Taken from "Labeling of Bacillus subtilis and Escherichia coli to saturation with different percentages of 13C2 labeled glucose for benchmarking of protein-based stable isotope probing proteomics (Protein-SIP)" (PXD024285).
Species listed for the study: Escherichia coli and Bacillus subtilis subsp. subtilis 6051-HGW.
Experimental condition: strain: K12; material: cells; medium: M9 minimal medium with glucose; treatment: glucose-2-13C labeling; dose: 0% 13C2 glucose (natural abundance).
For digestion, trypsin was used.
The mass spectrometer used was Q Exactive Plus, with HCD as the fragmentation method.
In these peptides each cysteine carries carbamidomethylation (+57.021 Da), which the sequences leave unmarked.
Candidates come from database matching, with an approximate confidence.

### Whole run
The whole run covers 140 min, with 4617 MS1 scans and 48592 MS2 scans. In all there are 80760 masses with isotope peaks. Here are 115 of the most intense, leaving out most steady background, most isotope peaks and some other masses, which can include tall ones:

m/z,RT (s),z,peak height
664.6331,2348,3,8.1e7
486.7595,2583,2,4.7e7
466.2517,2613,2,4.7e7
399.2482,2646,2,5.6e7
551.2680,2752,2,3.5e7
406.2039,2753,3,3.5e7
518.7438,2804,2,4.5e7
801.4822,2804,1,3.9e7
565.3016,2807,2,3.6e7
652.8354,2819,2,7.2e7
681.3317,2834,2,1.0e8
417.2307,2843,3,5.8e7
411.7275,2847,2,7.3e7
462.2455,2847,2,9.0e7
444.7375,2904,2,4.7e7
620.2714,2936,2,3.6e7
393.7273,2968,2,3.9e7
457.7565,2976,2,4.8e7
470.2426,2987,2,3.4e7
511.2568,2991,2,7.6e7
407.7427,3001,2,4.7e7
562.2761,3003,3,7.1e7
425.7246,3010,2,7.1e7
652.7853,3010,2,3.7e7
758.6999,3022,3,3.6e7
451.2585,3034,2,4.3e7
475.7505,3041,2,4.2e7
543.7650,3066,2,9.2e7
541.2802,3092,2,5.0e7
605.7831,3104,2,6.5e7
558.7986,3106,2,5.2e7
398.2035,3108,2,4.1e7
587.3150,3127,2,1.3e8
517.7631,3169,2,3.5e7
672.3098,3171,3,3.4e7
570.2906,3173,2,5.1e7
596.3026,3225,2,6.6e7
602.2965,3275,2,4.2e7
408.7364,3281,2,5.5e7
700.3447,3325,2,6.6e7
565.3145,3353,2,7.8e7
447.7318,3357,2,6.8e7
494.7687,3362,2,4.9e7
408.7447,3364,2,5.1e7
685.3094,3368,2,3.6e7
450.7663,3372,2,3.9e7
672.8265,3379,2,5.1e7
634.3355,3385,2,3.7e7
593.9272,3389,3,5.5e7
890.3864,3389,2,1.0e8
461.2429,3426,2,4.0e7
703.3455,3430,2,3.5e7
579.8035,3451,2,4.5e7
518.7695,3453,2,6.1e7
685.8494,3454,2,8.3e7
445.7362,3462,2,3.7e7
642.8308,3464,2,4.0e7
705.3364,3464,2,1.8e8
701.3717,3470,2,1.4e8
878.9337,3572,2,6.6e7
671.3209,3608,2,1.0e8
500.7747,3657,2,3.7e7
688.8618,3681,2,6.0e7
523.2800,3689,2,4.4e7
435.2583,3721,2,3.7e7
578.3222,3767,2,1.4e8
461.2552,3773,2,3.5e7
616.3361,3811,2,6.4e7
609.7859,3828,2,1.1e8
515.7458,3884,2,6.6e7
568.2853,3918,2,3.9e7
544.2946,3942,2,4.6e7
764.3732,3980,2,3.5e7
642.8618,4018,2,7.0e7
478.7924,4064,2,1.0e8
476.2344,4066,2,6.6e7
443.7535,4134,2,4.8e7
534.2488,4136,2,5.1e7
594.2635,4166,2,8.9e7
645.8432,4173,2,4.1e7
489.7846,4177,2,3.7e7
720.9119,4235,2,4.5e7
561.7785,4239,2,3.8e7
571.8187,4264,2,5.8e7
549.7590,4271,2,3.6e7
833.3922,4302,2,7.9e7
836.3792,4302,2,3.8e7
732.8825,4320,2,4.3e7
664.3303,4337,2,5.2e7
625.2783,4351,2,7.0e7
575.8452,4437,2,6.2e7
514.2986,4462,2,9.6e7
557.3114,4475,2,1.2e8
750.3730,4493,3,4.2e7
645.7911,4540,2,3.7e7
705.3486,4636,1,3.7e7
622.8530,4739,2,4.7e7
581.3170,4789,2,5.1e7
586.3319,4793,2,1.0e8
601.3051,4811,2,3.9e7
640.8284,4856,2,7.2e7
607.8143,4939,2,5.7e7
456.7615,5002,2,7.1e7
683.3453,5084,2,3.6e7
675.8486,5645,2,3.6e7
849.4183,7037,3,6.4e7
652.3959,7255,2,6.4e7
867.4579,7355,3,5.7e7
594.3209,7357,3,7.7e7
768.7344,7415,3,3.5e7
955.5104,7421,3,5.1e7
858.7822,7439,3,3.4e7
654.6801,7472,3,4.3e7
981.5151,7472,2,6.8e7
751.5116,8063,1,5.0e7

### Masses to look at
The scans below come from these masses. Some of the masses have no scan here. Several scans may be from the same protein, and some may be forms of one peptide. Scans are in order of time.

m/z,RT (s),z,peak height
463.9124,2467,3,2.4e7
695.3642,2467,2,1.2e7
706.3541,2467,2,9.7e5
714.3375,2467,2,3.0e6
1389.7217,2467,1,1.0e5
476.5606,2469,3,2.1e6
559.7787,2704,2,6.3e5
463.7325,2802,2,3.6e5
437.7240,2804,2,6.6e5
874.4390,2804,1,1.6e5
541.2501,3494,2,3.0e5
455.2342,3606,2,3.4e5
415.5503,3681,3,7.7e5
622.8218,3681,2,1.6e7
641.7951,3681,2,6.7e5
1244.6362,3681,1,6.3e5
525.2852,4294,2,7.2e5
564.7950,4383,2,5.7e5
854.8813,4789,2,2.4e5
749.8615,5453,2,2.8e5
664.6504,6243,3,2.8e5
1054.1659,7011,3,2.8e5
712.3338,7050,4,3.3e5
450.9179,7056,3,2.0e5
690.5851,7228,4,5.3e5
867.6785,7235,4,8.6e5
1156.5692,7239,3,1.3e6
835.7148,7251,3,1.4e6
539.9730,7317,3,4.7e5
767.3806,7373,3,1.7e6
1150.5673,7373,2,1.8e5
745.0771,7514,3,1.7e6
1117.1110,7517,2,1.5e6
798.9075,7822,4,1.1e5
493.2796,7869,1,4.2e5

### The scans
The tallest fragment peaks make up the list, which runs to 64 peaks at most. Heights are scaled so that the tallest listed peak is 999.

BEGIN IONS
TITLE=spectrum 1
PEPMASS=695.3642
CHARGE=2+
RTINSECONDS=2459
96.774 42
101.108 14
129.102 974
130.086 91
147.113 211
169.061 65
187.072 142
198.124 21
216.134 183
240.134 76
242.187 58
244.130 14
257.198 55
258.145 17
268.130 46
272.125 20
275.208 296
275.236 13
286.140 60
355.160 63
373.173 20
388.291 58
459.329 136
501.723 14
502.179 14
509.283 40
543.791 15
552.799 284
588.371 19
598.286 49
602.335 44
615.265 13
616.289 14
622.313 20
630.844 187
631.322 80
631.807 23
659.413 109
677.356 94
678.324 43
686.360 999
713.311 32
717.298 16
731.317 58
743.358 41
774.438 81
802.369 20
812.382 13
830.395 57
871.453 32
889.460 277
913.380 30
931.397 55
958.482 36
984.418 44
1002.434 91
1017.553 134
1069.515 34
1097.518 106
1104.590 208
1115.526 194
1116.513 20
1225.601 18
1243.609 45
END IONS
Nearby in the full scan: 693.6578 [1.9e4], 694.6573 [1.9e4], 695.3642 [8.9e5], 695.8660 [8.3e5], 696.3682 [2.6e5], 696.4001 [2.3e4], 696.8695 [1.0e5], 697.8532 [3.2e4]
Candidates:
1. EGVSKDDAEALKK, almost certain, 99%
Source protein: Large ribosomal subunit protein bL12 (rplL, P0A7K4)
Peak annotations:
686.360 precursor-H2O(2+)
129.102 y1-H2O
275.208 y2
552.799 y10(2+)
889.460 y8
147.113 y1
1104.590 y10
1115.526 b11
630.844 y12(2+)
216.134 internal SK
187.072 b2
459.329 y4
1017.553 y9
659.413 y6
1097.518 b11-H2O
1002.434 b10
130.086 y1-NH3
774.438 y7
169.061 b2-H2O
355.160 b4-H2O
286.140 b3
388.291 y3
731.317 b7
242.187 internal LK
931.397 b9
257.198 y2-H2O
598.286 b6-H2O
268.130 b3-H2O
1243.609 b12
602.335 y11(2+)
984.418 b10-H2O
509.283 y9(2+)
713.311 b7-H2O
871.453 y8-H2O
913.380 b9-H2O
198.124 internal SK-H2O
373.173 b4
802.369 b8
622.313 b12(2+)
272.125 internal AEA
588.371 y5
1225.601 b12-H2O
258.145 a3
543.791 y10-H2O(2+)
501.723 b10(2+)
616.289 b6
101.108 immonium K
244.130 internal KD

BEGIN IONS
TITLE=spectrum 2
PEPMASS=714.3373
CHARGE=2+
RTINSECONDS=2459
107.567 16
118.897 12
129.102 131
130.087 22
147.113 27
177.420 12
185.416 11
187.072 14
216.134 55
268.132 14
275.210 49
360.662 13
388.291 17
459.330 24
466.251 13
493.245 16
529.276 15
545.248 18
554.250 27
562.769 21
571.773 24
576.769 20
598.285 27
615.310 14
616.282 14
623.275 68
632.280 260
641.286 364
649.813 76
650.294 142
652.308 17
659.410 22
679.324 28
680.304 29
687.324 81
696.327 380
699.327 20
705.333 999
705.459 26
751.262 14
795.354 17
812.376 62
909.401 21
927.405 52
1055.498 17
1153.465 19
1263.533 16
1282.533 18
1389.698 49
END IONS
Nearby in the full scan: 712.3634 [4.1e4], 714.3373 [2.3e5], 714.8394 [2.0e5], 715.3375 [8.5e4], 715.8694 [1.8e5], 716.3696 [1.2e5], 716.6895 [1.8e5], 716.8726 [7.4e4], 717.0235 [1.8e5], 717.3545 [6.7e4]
Relative to scan 1, the neutral mass is about 37.95 Da heavier. Recurring here: scan 1's b2, b6, y1, y2, y3, y4 and y6. Shifted by that mass, divided by the ion's charge: that scan's b11 to 1153.465, b12(2+) to 641.286, y7 to 812.376, y8 to 927.405, y9 to 1055.498.
Candidates:
1. EGVSKDDAEALKK plus a calcium ion in place of two protons (+37.947 Da), site not determined, highly likely, 90%
Source protein: Large ribosomal subunit protein bL12 (rplL, P0A7K4)
Peak annotations:
705.333 precursor-H2O(2+)
641.286 b12(2+)
632.280 b12-H2O(2+)
129.102 y1-H2O
649.813 y12(2+)
812.376 y7
216.134 internal SK
927.405 y8
275.210 y2
147.113 y1
598.285 b6-H2O
459.330 y4
571.773 y10(2+)
130.087 y1-NH3
659.410 y6
562.769 y10-H2O(2+)
909.401 y8-H2O
1153.465 b11
1055.498 y9
388.291 y3
795.354 y7-NH3
1263.533 b12-H2O
616.282 b6
751.262 b7-H2O
187.072 b2
268.132 b3-H2O

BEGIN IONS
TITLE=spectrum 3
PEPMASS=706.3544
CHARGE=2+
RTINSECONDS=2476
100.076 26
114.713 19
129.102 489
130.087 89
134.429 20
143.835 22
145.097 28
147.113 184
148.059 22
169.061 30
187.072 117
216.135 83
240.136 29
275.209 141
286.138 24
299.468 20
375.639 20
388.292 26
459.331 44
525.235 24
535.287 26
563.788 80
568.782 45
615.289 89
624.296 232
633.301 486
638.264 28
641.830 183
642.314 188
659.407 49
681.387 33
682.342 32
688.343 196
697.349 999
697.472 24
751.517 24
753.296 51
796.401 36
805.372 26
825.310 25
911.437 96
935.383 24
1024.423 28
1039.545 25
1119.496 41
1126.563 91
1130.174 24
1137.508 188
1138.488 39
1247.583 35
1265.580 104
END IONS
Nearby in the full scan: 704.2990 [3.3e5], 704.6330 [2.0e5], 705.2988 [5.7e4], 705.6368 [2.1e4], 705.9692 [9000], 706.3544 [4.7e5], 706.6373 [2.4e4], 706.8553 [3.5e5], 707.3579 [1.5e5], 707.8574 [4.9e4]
Against scan 1, this peptide measures about 21.98 Da heavier. Recurring here: that scan's b2, b3, y1, y2, y3, y4 and y6. Moved by the same mass: scan 1's b6 to 638.264, b7 to 753.296, b10 to 1024.423, b11 to 1137.508, b12 to 1265.580.
Candidates:
1. EGVSKDDAEALKK and a sodium ion in place of a proton (+21.982 Da), position not fixed by the fragments, highly likely, 90%
Source protein: Large ribosomal subunit protein bL12 (rplL, P0A7K4)
Peak annotations:
697.349 precursor-H2O(2+)
129.102 y1-H2O
633.301 b12(2+)
624.296 b12-H2O(2+)
1137.508 b11
147.113 y1
641.830 y12(2+)
275.209 y2
187.072 b2
1265.580 b12
911.437 y8
1126.563 y10
130.087 y1-NH3
216.135 internal SK
563.788 y10(2+)
753.296 b7
659.407 y6
459.331 y4
1119.496 b11-H2O
1247.583 b12-H2O
169.061 b2-H2O
1024.423 b10
638.264 b6
388.292 y3
1039.545 y9
935.383 b9-H2O
286.138 b3

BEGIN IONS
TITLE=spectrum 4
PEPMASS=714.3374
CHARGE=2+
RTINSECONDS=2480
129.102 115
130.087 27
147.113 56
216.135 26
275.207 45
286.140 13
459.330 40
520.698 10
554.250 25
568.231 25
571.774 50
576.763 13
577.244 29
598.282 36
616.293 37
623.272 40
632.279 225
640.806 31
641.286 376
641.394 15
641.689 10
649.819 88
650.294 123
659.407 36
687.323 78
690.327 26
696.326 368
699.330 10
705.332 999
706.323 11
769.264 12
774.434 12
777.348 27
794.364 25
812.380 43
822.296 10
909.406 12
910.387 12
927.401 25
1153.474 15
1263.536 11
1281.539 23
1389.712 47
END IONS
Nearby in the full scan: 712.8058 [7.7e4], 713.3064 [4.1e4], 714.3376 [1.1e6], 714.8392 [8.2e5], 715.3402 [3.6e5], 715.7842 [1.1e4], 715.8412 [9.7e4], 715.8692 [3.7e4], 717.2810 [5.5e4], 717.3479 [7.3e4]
Same precursor as scan 2 and at about the same time. Recurring here: that scan's y1, y2, y4, y6, y7, y8, y10(2+) and y12(2+).
Candidates:
1. EGVSKDDAEALKK + a calcium ion in place of two protons (+37.947 Da) (site open), highly likely, 90%
Source protein: Large ribosomal subunit protein bL12 (rplL, P0A7K4)
Peak annotations:
705.332 precursor-H2O(2+)
641.286 b12(2+)
632.279 b12-H2O(2+)
129.102 y1-H2O
649.819 y12(2+)
147.113 y1
571.774 y10(2+)
275.207 y2
812.380 y7
459.330 y4
616.293 b6
659.407 y6
598.282 b6-H2O
640.806 y12-H2O(2+)
577.244 b11(2+)
130.087 y1-NH3
216.135 internal SK
568.231 b11-H2O(2+)
794.364 y7-H2O
927.401 y8
1281.539 b12
1153.474 b11
641.394 y6-H2O
286.140 b3
910.387 y8-NH3
769.264 b7
909.406 y8-H2O
1263.536 b12-H2O
520.698 b10(2+)
822.296 b8-H2O

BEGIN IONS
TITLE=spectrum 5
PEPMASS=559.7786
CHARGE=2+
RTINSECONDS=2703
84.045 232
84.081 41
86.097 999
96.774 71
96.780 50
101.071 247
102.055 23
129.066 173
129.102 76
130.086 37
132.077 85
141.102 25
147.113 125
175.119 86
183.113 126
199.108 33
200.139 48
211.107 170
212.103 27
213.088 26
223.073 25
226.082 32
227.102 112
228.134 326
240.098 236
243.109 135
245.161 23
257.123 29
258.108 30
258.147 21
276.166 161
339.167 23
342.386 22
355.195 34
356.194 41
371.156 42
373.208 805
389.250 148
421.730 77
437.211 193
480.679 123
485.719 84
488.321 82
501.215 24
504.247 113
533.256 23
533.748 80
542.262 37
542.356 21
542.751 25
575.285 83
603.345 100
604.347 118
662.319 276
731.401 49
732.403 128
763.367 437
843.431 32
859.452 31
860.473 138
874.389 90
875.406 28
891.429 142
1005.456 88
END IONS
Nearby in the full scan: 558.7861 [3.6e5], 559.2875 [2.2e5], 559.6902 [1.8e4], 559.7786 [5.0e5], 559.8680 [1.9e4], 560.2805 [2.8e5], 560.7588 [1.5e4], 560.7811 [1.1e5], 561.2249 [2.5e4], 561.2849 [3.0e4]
Candidates:
1. INQTSAMPEK, almost certain, 99%
Source protein: tRNA-dihydrouridine(20/20a) synthase (dusA, Q8X5V6)
Peak annotations:
86.097 immonium L/I
373.208 y3
763.367 y7
228.134 b2
662.319 y6
101.071 immonium Q
84.045 immonium E-H2O
437.211 y8-H2O(2+)
211.107 b2-NH3
891.429 y8
243.109 internal NQ
147.113 y1
504.247 y4
227.102 internal PE
874.389 y8-NH3
1005.456 y9
575.285 y5
129.102 y1-H2O
200.139 a2
356.194 b3
84.081 immonium K-NH3
130.086 y1-NH3
355.195 y3-H2O
199.108 internal PE-CO
339.167 b3-NH3
102.055 immonium E
258.147 y2-H2O
Probable second peptide in the scan: EQQQDVITR (2+, m/z 558.79): y1 175.119, b2 258.108, y2 276.166, y3 389.250, y4 488.321, y5 603.345, y6 731.401

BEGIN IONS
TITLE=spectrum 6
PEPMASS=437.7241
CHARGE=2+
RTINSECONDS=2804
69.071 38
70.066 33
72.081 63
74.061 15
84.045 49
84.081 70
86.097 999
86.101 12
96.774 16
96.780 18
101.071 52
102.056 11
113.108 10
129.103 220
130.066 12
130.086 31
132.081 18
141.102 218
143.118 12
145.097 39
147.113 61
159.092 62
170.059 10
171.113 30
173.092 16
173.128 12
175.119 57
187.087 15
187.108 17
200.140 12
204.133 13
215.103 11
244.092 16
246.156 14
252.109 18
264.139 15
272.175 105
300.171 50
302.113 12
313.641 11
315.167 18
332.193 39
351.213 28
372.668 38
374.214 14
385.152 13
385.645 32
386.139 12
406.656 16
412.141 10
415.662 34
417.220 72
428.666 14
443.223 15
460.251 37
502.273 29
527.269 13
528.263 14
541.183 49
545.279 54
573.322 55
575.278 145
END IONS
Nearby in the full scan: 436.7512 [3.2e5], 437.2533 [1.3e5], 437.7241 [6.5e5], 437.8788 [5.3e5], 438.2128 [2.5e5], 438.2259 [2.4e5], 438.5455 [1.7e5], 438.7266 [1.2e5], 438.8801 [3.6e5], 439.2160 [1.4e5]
Candidates:
1. IWDQQGK, almost certain, 98%
Source protein: Acetylornithine/succinyldiaminopimelate aminotransferase (argD, P18335) (or a close relative)
Peak annotations:
86.097 immonium L/I
129.103 y1-H2O
575.278 y5
272.175 a2
84.081 immonium K-NH3
159.092 immonium W
147.113 y1
101.071 immonium Q
300.171 b2
84.045 immonium Q-NH3
332.193 y3
372.668 y6-NH3(2+)
460.251 y4
130.086 y1-NH3
315.167 y3-NH3
187.108 y2-NH3
244.092 internal DQ
443.223 y4-NH3
204.133 y2
302.113 internal WD
Probable second peptide in the scan: NHCEILQGNAR (3+, m/z 437.88): y1 175.119, y2 246.156, b2 252.109, b3 412.141, y4 417.220, b4 541.183, y5 545.279

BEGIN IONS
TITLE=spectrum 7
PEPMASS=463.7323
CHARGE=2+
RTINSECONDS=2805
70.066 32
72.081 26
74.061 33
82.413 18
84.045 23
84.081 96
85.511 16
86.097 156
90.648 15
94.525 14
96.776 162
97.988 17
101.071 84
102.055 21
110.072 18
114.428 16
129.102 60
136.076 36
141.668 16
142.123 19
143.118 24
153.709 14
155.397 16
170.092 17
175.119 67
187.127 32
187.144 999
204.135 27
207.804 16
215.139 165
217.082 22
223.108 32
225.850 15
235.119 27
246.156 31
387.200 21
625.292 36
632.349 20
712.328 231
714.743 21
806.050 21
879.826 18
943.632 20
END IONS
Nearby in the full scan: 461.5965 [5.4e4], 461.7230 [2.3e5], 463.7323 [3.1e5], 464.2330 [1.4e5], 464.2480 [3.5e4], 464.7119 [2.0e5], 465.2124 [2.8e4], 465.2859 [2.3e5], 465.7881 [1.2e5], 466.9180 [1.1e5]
Candidates:
1. TISYSEAR, almost certain, 98%
Source protein: Antitoxin YefM (yefM, P69346)
Peak annotations:
187.144 a2
712.328 y6
215.139 b2
86.097 immonium L/I
175.119 y1
625.292 y5
136.076 immonium Y
74.061 a1
223.108 y4-NH3(2+)
246.156 y2
84.045 immonium E-H2O
217.082 internal SE
102.055 immonium E

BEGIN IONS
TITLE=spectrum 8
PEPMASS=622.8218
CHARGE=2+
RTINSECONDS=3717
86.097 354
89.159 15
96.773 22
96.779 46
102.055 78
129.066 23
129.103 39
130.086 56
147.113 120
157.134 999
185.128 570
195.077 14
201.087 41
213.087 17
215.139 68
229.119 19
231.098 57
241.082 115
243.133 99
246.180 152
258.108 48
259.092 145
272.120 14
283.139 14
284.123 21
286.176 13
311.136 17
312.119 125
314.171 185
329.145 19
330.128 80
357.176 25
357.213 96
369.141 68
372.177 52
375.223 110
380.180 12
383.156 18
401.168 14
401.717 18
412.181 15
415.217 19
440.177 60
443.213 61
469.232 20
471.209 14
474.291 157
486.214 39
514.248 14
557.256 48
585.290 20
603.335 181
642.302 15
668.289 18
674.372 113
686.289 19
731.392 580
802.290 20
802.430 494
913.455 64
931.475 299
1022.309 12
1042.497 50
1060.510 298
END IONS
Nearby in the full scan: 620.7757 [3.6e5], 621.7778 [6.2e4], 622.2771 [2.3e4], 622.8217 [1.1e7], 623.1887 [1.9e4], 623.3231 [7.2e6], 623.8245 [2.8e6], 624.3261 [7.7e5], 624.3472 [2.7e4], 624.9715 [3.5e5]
Candidates:
1. ALEEAGAEVEVK, almost certain, 99%
Source protein: Large ribosomal subunit protein bL12 (rplL, P0A7K4)
Peak annotations:
157.134 a2
731.392 y7
185.128 b2
802.430 y8
86.097 immonium L/I
931.475 y9
1060.510 y10
314.171 b3
603.335 y5
474.291 y4
246.180 y2
259.092 internal EE
312.119 internal EEA-H2O
147.113 y1
241.082 internal EE-H2O
674.372 y6
375.223 y3
243.133 internal LE
357.213 y3-H2O
330.128 internal EEA
102.055 immonium E
215.139 internal LE-CO
913.455 y9-H2O
443.213 b4
231.098 internal EE-CO
130.086 y1-NH3
372.177 internal LEE
1042.497 y10-H2O
258.108 internal EAG
201.087 internal EA
129.103 y1-H2O
357.176 internal GAEV
129.066 internal AG
329.145 internal EAGA
415.217 a4
229.119 internal EV
401.717 y8(2+)
642.302 b7
514.248 b5
286.176 a3

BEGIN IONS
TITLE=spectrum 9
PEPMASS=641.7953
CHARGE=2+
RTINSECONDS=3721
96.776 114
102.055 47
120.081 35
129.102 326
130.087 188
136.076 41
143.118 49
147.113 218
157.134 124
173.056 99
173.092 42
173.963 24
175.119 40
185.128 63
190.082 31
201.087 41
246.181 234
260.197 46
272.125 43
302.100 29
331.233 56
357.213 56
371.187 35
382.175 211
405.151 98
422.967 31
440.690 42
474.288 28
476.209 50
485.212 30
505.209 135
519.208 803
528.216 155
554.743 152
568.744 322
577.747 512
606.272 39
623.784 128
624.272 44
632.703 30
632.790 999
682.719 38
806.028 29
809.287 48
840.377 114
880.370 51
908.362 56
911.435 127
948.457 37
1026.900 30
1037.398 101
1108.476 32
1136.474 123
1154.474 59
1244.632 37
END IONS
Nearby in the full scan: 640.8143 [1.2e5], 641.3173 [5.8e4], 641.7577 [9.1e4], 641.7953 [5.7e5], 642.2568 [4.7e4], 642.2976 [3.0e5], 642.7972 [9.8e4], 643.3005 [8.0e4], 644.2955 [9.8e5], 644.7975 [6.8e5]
Relative to scan 8, this peptide measures about 37.95 Da heavier. The peaks in common include that scan's b2, y1, y2 and y4. Shifted by that mass: that scan's y8 to 840.377.
Candidates:
1. ALEEAGAEVEVK with a calcium ion in place of two protons (+37.947 Da); the site is not settled, highly likely, 90%
Source protein: Large ribosomal subunit protein bL12 (rplL, P0A7K4)
Peak annotations:
632.790 precursor-H2O(2+)
129.102 y1-H2O
246.181 y2
147.113 y1
130.087 y1-NH3
157.134 a2
1136.474 b11
840.377 y8
1037.398 b10
185.128 b2
357.213 y3-H2O
908.362 b9
880.370 a9
476.209 y9-H2O(2+)
809.287 b8
102.055 immonium E
606.272 y11(2+)
1108.476 a11
485.212 y9(2+)
474.288 y4

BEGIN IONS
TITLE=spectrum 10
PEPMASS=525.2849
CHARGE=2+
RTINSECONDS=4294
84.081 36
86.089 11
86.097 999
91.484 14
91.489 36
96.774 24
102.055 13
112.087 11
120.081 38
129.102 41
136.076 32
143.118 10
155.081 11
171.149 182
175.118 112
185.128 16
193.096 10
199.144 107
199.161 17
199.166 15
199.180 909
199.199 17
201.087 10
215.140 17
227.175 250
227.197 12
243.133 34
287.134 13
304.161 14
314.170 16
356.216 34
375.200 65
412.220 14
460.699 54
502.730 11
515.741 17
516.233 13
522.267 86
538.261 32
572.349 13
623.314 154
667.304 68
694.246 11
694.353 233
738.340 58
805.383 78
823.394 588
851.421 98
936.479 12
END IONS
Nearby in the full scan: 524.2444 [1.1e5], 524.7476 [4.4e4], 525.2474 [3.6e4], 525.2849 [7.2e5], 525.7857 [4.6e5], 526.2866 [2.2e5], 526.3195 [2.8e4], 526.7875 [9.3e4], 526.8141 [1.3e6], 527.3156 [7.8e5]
Candidates:
1. LIEATFAER, almost certain, 99%
Source protein: Acetylornithine/succinyldiaminopimelate aminotransferase (argD, P18335)
Peak annotations:
86.097 immonium L/I
199.180 a2
823.394 y7
227.175 b2
694.353 y6
623.314 y5
175.118 y1
522.267 y4
805.383 y7-H2O
375.200 y3
120.081 immonium F
356.216 b3
243.133 internal IE
215.140 internal IE-CO
314.170 internal IEA
304.161 y2
102.055 immonium E
287.134 y2-NH3
936.479 y8
112.087 immonium R-NH3
201.087 internal EA

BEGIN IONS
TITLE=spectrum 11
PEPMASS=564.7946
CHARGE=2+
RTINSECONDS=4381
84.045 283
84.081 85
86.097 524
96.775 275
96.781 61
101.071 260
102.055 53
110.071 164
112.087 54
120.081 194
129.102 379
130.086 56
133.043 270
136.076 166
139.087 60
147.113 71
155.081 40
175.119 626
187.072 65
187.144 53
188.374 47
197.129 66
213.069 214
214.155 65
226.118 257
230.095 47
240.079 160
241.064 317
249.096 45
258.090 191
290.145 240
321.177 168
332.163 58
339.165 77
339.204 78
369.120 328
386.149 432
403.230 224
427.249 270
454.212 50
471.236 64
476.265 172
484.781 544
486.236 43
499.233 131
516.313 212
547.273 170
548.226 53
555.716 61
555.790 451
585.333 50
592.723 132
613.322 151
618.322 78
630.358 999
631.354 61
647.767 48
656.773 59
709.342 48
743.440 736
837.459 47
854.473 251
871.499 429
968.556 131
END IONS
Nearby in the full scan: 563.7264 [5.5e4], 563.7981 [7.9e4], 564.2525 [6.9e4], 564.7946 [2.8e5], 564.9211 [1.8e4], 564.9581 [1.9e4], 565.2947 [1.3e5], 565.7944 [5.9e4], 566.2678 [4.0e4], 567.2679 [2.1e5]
Candidates:
1. CPQINLIDR, almost certain, 99%
Source protein: Uncharacterized protein YbiB (ybiB, P30177)
Peak annotations:
630.358 y5
743.440 y6
175.119 y1
484.781 y8(2+)
86.097 immonium L/I
555.790 precursor-H2O(2+)
386.149 b3
871.499 y7
369.120 b3-NH3
84.045 immonium Q-NH3
427.249 y7-H2O(2+)
133.043 a1
101.071 immonium Q
226.118 internal PQ
854.473 y7-NH3
290.145 y2
403.230 y3
516.313 y4
258.090 b2
476.265 y8-NH3(2+)
240.079 b2-H2O
499.233 b4
968.556 y8
339.204 internal PQI
471.236 a4
112.087 immonium R-NH3
230.095 a2

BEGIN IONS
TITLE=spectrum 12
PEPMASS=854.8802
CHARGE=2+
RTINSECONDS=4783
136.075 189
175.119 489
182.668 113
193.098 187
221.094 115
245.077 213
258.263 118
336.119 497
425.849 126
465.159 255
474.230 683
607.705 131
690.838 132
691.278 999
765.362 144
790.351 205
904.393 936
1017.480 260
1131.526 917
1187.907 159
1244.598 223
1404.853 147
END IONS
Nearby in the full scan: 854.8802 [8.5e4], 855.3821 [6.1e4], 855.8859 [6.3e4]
Candidates:
1. GYDEINLNVGCPSDR, almost certain, 99%
Source protein: tRNA-dihydrouridine(20/20a) synthase (dusA, Q8X5V6)
Peak annotations:
691.278 y6
904.393 y8
1131.526 y10
474.230 y4
336.119 b3
175.119 y1
1017.480 y9
465.159 b4
1244.598 y11
245.077 internal DE
790.351 y7
136.075 immonium Y
193.098 a2
221.094 b2

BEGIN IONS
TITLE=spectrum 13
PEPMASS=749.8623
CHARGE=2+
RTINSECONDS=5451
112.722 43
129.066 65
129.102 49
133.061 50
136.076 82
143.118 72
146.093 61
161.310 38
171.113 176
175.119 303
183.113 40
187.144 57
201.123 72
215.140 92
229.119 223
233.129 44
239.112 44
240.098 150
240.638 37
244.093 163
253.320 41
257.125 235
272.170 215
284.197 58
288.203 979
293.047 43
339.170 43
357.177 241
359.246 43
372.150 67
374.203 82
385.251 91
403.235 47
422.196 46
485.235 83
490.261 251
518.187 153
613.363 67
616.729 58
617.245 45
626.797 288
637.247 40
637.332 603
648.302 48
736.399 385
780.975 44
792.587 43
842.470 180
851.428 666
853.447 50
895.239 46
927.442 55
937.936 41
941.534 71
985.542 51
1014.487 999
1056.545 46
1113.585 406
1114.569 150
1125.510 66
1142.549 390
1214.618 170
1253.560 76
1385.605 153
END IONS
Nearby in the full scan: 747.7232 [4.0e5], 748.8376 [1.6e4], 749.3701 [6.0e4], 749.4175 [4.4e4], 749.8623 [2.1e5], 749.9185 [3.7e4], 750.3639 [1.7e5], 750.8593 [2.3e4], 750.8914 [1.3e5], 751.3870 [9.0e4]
Candidates:
1. IDQQYDVFSDIR, almost certain, 99%
Source protein: Acetylornithine/succinyldiaminopimelate aminotransferase (argD, P18335)
Peak annotations:
1014.487 y8
288.203 y2
851.428 y7
637.332 y5
1142.549 y9
736.399 y6
175.119 y1
626.797 y10-H2O(2+)
490.261 y4
357.177 b3
257.125 internal QQ
229.119 b2
244.093 internal DQ
485.235 b4
136.076 immonium Y
201.123 a2
372.150 internal DQQ
1125.510 y9-NH3
648.302 b5
403.235 y3
339.170 b3-H2O

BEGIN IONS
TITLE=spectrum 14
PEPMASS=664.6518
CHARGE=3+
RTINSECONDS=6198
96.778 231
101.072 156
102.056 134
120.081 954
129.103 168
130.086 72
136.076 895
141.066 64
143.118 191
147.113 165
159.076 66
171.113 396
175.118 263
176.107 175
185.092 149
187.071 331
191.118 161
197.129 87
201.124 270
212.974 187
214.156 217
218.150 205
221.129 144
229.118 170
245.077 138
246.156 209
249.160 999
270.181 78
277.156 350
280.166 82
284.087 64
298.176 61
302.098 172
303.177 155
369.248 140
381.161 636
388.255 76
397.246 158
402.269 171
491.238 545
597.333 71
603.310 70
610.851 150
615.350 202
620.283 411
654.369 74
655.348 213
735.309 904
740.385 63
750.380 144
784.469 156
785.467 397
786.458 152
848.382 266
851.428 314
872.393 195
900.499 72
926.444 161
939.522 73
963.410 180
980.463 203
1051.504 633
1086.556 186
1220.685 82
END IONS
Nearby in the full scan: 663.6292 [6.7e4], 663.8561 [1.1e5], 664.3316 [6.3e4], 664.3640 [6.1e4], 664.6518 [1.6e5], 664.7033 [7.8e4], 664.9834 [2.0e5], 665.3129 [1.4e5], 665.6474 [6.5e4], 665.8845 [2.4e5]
Candidates:
1. FAPSLVVEDADIDEGMQR, highly likely, 90%
Source protein: Acetylornithine/succinyldiaminopimelate aminotransferase (argD, P18335)
Peak annotations:
120.081 immonium F
735.309 y6
491.238 y4
620.283 y5
848.382 y7
175.118 y1
615.350 b6
963.410 y8
302.098 internal DAD
191.118 a2
397.246 internal PSLV
101.072 immonium Q
303.177 y2
102.056 immonium E
280.166 internal PSL-H2O
597.333 b6-H2O
298.176 internal PSL

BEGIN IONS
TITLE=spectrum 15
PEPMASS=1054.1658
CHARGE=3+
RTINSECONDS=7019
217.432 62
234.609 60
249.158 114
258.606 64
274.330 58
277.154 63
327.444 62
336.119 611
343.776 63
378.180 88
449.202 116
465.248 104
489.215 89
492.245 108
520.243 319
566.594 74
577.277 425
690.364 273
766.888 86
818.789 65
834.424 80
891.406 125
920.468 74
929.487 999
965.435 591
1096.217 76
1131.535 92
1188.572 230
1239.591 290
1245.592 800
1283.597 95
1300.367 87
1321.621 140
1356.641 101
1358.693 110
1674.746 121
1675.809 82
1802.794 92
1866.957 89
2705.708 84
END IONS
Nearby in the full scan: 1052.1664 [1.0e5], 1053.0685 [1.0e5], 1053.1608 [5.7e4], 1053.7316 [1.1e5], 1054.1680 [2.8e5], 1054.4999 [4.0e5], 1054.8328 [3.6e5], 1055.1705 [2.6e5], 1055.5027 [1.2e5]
Candidates:
1. GDYLAYSEEEHPVALQLGGSDPAALAQCAK, highly likely, 90%
Source protein: tRNA-dihydrouridine(20/20a) synthase (dusA, Q8X5V6)
Peak annotations:
929.487 y9
1245.592 y13
336.119 b3
577.277 y5
520.243 b5
1239.591 y24(2+)
690.364 y6
1188.572 y12
1674.746 b15
449.202 b4
249.158 internal YL-CO
1358.693 y14
492.245 a5
465.248 y9(2+)
1356.641 y26(2+)
1283.597 b25-H2O(2+)
1131.535 y11
1802.794 b16
489.215 y4-NH3
1866.957 y19
378.180 y3
277.154 internal YL

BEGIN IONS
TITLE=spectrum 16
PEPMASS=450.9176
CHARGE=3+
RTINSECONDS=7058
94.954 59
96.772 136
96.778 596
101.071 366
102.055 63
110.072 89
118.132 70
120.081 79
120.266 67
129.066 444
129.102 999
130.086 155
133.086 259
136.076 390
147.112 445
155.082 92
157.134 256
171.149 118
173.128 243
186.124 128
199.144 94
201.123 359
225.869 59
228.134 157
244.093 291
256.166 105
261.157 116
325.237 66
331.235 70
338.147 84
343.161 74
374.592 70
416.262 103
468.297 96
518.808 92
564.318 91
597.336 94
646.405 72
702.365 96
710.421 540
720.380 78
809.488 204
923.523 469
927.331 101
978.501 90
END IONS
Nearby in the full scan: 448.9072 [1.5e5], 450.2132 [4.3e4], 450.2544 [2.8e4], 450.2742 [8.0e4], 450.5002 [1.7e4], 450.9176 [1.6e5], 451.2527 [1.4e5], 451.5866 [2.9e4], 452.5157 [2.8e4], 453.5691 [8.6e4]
Candidates:
1. AGADINVLEHALK, almost certain, 99%
Source protein: tRNA-dihydrouridine(20/20a) synthase (dusA, Q8X5V6)
Peak annotations:
129.102 y1-H2O
710.421 y6
923.523 y8
147.112 y1
129.066 b2
101.071 a2
244.093 internal GAD
809.488 y7
130.086 y1-NH3
468.297 y4
597.336 y5
518.808 y9(2+)
110.072 immonium H
338.147 internal EHA
343.161 internal DIN
331.235 y3
102.055 immonium E

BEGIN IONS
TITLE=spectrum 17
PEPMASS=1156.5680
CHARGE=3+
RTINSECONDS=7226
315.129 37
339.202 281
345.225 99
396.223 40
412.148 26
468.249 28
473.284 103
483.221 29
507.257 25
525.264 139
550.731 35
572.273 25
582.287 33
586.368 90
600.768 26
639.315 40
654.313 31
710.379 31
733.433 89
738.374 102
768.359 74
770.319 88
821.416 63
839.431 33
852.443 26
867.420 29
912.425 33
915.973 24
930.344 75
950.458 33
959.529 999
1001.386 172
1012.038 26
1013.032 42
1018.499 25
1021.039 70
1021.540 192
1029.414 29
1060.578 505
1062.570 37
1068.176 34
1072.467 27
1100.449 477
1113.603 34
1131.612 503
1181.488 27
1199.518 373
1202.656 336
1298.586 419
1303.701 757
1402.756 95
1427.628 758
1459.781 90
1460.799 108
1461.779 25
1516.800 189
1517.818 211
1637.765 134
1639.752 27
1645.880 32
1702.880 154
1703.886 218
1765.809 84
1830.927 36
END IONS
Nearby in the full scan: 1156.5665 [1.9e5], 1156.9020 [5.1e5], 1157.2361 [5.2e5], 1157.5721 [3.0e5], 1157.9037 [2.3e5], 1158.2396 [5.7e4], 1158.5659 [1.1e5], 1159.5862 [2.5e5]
Candidates:
1. AVMDDHTCAVVVEPIQGEGGVTAATPEFLQGLR, almost certain, 99%
Source protein: Acetylornithine/succinyldiaminopimelate aminotransferase (argD, P18335)
Peak annotations:
959.529 y8
1427.628 b13
1303.701 y12
1060.578 y9
1131.612 y10
1100.449 b10
1298.586 b12
1199.518 b11
1202.656 y11
339.202 internal PIQ
1703.886 y17+i
1516.800 y15
1001.386 b9
1702.880 y17
525.264 internal PIQGE
1637.765 b15
473.284 y4
345.225 y3
1402.756 y13
1459.781 y14
586.368 y5
733.433 y6
770.319 b7
1765.809 b16
930.344 b8
1021.039 y20(2+)
396.223 internal PIQG
315.129 internal QGE
1830.927 y18
550.731 b10(2+)
1113.603 y10-H2O
582.287 internal PIQGEG
1645.880 y16
1181.488 b11-H2O
1012.038 y20-H2O(2+)
915.973 y18(2+)

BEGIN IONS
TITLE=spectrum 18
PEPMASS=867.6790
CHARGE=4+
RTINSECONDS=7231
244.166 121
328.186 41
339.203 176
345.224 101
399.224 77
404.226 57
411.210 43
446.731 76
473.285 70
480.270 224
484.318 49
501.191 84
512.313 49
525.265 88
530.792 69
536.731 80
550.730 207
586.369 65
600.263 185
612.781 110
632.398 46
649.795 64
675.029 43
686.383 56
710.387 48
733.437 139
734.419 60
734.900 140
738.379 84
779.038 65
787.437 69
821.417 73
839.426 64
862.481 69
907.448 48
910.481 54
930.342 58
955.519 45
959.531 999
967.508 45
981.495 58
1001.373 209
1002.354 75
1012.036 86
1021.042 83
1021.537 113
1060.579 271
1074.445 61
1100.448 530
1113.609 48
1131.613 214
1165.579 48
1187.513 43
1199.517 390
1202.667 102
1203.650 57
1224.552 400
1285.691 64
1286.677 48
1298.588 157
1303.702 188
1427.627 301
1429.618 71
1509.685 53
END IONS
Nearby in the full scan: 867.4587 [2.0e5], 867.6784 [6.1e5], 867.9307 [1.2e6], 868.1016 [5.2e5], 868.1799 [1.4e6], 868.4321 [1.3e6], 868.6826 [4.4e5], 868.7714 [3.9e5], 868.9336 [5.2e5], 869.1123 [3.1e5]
Same neutral mass as scan 17, in a different charge state and at about the same time. Shared peaks include scan 17's y5, y6, y8, y9, y10, y11, y12 and y20(2+).
Candidates:
1. AVMDDHTCAVVVEPIQGEGGVTAATPEFLQGLR, almost certain, 99%
Source protein: Acetylornithine/succinyldiaminopimelate aminotransferase (argD, P18335)
Peak annotations:
959.531 y8
1100.448 b10
1199.517 b11
1427.627 b13
1060.579 y9
480.270 y8(2+)
1131.613 y10
1001.373 b9
550.730 b10(2+)
1303.702 y12
600.263 b11(2+)
339.203 internal PIQ
1298.588 b12
733.437 y6
1021.537 y20(2+)+i
1202.667 y11
345.224 y3
525.265 internal PIQGE
1012.036 y20-H2O(2+)
501.191 b9(2+)
1021.042 y20(2+)
473.285 y4
530.792 y9(2+)
862.481 y7
586.369 y5
1285.691 y12-H2O
649.795 b12(2+)
930.342 b8
907.448 y18-NH3(2+)
1113.609 y10-H2O
1286.677 y12-NH3
328.186 internal VVE

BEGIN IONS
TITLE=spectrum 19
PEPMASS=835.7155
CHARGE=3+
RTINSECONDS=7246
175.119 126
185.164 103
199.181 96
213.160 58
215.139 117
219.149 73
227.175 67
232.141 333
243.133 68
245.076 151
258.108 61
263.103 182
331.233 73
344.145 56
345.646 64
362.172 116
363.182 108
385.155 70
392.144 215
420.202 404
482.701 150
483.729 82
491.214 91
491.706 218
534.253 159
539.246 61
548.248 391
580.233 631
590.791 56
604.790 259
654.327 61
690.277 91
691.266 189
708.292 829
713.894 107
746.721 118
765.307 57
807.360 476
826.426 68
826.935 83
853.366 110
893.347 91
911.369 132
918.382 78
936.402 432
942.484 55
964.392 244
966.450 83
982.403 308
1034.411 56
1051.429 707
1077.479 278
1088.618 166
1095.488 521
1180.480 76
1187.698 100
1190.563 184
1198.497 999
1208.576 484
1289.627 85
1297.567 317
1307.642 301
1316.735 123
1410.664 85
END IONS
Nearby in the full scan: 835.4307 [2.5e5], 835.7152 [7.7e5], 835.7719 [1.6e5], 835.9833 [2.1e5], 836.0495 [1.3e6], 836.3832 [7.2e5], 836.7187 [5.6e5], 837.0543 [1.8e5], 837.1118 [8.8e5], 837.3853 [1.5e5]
Candidates:
1. ELCDQHQALLVFDEVQCGMGR, almost certain, 99%
Source protein: Acetylornithine/succinyldiaminopimelate aminotransferase (argD, P18335)
Peak annotations:
1198.497 y10
708.292 y6
1051.429 y9
580.233 y5
1095.488 b9
1208.576 b10
807.360 y7
936.402 y8
420.202 y4
548.248 b9(2+)
232.141 y2
1297.567 y11
982.403 b8
1307.642 b11
1077.479 b9-H2O
604.790 b10(2+)
964.392 b8-H2O
491.706 b8(2+)
392.144 internal FDE
691.266 y6-NH3
1190.563 b10-H2O
263.103 internal FD
245.076 internal DE
482.701 b8-H2O(2+)
911.369 b7
175.119 y1
215.139 a2
362.172 internal VFD
363.182 y3
185.164 internal LV-CO
199.181 internal LL-CO
491.214 internal VFDE
1289.627 b11-H2O
1180.480 y10-H2O
385.155 b3-H2O
243.133 b2
227.175 internal LL
654.327 b11(2+)
539.246 b9-H2O(2+)
213.160 internal LV
1034.411 y9-NH3
344.145 internal DEV

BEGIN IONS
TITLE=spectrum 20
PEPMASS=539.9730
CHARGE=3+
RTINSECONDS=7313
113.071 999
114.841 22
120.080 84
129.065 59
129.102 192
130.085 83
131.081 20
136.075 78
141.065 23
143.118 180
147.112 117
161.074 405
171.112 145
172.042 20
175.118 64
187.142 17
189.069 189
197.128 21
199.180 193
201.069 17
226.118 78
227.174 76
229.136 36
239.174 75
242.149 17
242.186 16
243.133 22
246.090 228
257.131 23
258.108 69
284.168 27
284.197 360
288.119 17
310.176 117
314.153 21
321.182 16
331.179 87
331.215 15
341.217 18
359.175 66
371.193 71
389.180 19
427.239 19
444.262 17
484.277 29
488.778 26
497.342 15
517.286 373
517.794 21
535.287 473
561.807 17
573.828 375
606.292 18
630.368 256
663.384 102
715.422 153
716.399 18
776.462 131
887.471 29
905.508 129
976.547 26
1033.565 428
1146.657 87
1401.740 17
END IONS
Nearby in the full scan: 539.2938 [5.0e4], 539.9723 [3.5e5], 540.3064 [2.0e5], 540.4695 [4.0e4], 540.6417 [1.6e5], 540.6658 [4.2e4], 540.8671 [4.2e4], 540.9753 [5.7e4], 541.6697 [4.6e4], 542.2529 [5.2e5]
Candidates:
1. GMGLLIGAELKPQYK, almost certain, 99%
Source protein: Acetylornithine/succinyldiaminopimelate aminotransferase (argD, P18335)
Peak annotations:
535.287 y4
1033.565 y9
161.074 a2
573.828 y10(2+)
517.286 y9(2+)
284.197 internal GLL
630.368 y11(2+)
246.090 b3
199.180 internal LL-CO
129.102 y1-H2O
189.069 b2
143.118 internal GL-CO
715.422 y13(2+)
171.112 internal GL
776.462 y6
905.508 y7
310.176 y2
147.112 y1
663.384 y5
1146.657 y10
331.179 a4
130.085 y1-NH3
136.075 immonium Y
226.118 internal PQ
227.174 internal LL
371.193 internal IGAE
258.108 internal GAE
359.175 b4
129.065 internal GA
488.778 y8(2+)
976.547 y8
243.133 internal EL
389.180 internal PQY
242.149 internal IGA
242.186 internal LK

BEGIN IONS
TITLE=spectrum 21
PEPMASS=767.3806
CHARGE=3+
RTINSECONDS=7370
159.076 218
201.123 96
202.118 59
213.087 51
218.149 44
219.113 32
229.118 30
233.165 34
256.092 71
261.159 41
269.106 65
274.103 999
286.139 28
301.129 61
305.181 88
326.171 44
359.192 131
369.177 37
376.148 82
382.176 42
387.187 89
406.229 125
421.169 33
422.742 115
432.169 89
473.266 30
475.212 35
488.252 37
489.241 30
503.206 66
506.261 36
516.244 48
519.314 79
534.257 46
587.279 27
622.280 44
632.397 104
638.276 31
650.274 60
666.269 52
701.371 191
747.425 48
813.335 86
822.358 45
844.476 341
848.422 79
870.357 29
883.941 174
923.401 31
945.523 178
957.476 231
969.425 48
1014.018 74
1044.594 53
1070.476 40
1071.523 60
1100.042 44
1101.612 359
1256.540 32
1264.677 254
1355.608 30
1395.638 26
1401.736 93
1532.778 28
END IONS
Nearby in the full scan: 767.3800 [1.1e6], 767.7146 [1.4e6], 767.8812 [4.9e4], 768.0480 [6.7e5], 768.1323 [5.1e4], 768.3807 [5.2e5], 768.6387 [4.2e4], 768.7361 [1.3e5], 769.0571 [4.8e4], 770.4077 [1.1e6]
Candidates:
1. TGDLFAYMHYGVTPDILTSAK, almost certain, 99%
Source protein: Acetylornithine/succinyldiaminopimelate aminotransferase (argD, P18335)
Peak annotations:
274.103 b3
1101.612 y11
844.476 y8
1264.677 y12
957.476 y17(2+)
159.076 b2
701.371 y13(2+)
945.523 y9
883.941 y16(2+)
359.192 a4
406.229 y4
422.742 y8(2+)
632.397 y6
201.123 y2-NH3
1401.736 y13
387.187 b4
432.169 internal YMH
305.181 y3
519.314 y5
848.422 y15(2+)
1014.018 y18(2+)
256.092 b3-H2O
503.206 internal AYMH
269.106 internal MH
301.129 internal HY
1071.523 y19(2+)
1044.594 y10
213.087 internal PD
516.244 b5-H2O
747.425 y7
534.257 b5
218.149 y2
1100.042 y20(2+)
326.171 internal PDI
382.176 internal FAY
261.159 internal LF
369.177 b4-H2O
506.261 a5
233.165 internal LF-CO
219.113 internal FA
1256.540 b11
1355.608 b12
229.118 internal DL
473.266 y9(2+)
1532.778 y14
286.139 internal GDL
587.279 b6-H2O

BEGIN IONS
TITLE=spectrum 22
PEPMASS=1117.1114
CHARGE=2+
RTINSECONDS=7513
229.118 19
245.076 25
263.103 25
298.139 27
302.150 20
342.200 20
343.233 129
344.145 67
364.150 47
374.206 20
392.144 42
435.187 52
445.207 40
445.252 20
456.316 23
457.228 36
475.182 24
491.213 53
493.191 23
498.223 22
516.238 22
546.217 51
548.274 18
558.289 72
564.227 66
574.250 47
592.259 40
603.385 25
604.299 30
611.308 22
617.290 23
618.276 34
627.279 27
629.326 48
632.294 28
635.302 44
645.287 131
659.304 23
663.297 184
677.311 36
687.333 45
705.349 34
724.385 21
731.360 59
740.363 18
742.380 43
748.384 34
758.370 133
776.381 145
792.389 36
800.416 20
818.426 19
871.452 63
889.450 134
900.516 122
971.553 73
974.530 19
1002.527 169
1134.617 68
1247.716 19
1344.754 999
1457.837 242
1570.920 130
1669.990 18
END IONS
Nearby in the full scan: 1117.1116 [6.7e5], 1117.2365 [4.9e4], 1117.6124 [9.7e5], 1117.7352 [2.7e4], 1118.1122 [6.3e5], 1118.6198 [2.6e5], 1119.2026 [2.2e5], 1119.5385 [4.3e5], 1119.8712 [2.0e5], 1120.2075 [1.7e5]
Candidates:
1. ATFDEVILPIYAPAEFIPVK, almost certain, 99%
Source protein: Acetylornithine/succinyldiaminopimelate aminotransferase (argD, P18335)
Peak annotations:
1344.754 y12
1457.837 y13
663.297 b6
776.381 b7
758.370 b7-H2O
645.287 b6-H2O
1570.920 y14
343.233 y3
900.516 y8
971.553 y9
558.289 internal PAEFI
1134.617 y10
344.145 internal DEV
564.227 b5
871.452 b8-H2O
491.213 internal FDEV
435.187 b4
546.217 b5-H2O
364.150 internal TFD
635.302 a6
392.144 internal FDE
445.207 internal PAEF
457.228 internal DEVI
748.384 a7
298.139 internal PAE
245.076 internal DE
603.385 y5
263.103 internal FD
456.316 y4
493.191 internal TFDE
302.150 b3-H2O
342.200 internal EVI
374.206 internal PIY
229.118 internal EV
1669.990 y15

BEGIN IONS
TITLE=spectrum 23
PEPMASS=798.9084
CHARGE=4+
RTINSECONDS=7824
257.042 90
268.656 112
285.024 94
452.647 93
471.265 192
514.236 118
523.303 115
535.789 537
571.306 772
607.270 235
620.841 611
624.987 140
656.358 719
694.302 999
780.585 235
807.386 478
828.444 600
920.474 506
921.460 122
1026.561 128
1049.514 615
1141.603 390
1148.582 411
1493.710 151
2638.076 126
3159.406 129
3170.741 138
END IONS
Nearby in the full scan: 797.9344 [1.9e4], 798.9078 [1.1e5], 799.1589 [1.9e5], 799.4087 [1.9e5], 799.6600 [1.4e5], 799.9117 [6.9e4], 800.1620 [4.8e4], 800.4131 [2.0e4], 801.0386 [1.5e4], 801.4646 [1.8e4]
Candidates:
1. (ac)-SITKDQIIEAVAAMSVMDVVELISAMEEK, highly likely, 85%
Source protein: Large ribosomal subunit protein bL12 (rplL, P0A7K4)
Peak annotations:
694.302 y6
571.306 b10(2+)
656.358 b12(2+)
1049.514 y9
620.841 b11(2+)
828.444 b7
535.789 b9(2+)
920.474 y8
807.386 y7
1148.582 y10
1141.603 b10
607.270 y5
471.265 b8(2+)
1493.710 y13

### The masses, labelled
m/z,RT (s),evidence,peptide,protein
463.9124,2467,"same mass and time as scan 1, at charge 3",EGVSKDDAEALKK,rplL
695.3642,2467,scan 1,EGVSKDDAEALKK,rplL
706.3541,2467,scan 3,EGVSKDDAEALKK + a sodium ion in place of a proton (+21.982 Da) (site open),rplL
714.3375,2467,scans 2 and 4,"EGVSKDDAEALKK plus a calcium ion in place of two protons (+37.947 Da), site not determined",rplL
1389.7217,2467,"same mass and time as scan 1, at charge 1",EGVSKDDAEALKK,rplL
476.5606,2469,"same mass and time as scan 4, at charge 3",EGVSKDDAEALKK + a calcium ion in place of two protons (+37.947 Da) (site open),rplL
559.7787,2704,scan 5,INQTSAMPEK,dusA
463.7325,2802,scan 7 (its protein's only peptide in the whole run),TISYSEAR,yefM (rests on one peptide)
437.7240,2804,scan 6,IWDQQGK,argD (or a close relative)
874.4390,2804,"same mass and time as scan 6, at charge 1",IWDQQGK,argD (or a close relative)
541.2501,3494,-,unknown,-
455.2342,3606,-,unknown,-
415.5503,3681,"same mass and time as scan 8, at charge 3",ALEEAGAEVEVK,rplL
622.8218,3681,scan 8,ALEEAGAEVEVK,rplL
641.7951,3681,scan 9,ALEEAGAEVEVK with a calcium ion in place of two protons (+37.947 Da) (unlocalised),rplL
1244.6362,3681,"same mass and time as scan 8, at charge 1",ALEEAGAEVEVK,rplL
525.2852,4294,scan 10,LIEATFAER,argD
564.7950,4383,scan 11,CPQINLIDR,ybiB
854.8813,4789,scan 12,GYDEINLNVGCPSDR,dusA
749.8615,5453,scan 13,IDQQYDVFSDIR,argD
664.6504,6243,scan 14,FAPSLVVEDADIDEGMQR,argD
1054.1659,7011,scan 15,GDYLAYSEEEHPVALQLGGSDPAALAQCAK,dusA
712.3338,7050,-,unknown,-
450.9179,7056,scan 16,AGADINVLEHALK,dusA
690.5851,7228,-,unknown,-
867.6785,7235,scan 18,AVMDDHTCAVVVEPIQGEGGVTAATPEFLQGLR,argD
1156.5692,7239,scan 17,AVMDDHTCAVVVEPIQGEGGVTAATPEFLQGLR,argD
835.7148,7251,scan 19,ELCDQHQALLVFDEVQCGMGR,argD
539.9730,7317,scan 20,GMGLLIGAELKPQYK,argD
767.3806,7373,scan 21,TGDLFAYMHYGVTPDILTSAK,argD
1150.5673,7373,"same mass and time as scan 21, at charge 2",TGDLFAYMHYGVTPDILTSAK,argD
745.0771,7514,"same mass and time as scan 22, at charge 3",ATFDEVILPIYAPAEFIPVK,argD
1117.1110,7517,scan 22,ATFDEVILPIYAPAEFIPVK,argD
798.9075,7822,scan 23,(ac)-SITKDQIIEAVAAMSVMDVVELISAMEEK,rplL
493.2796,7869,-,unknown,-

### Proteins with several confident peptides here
- Scans 1, 2, 3, 4, 8, 9 and 23: 3 peptides of Large ribosomal subunit protein bL12 (rplL, P0A7K4). These scans cover residues 2-30 and 97-121 of its 121 residues.
- Scans 5, 12, 15 and 16: 4 peptides of tRNA-dihydrouridine(20/20a) synthase (dusA, Q8X5V6). These scans cover residues 10-19, 69-98, 104-118 and 327-339 of its 345 residues.
- Scans 6, 10, 13, 14, 17, 18, 19, 20, 21 and 22: 9 peptides of Acetylornithine/succinyldiaminopimelate aminotransferase (argD, P18335). These scans cover residues 11-30, 36-42, 93-101, 181-255, 325-351 and 378-395 of its 406 residues. 1 of the peptides could also come from a close relative.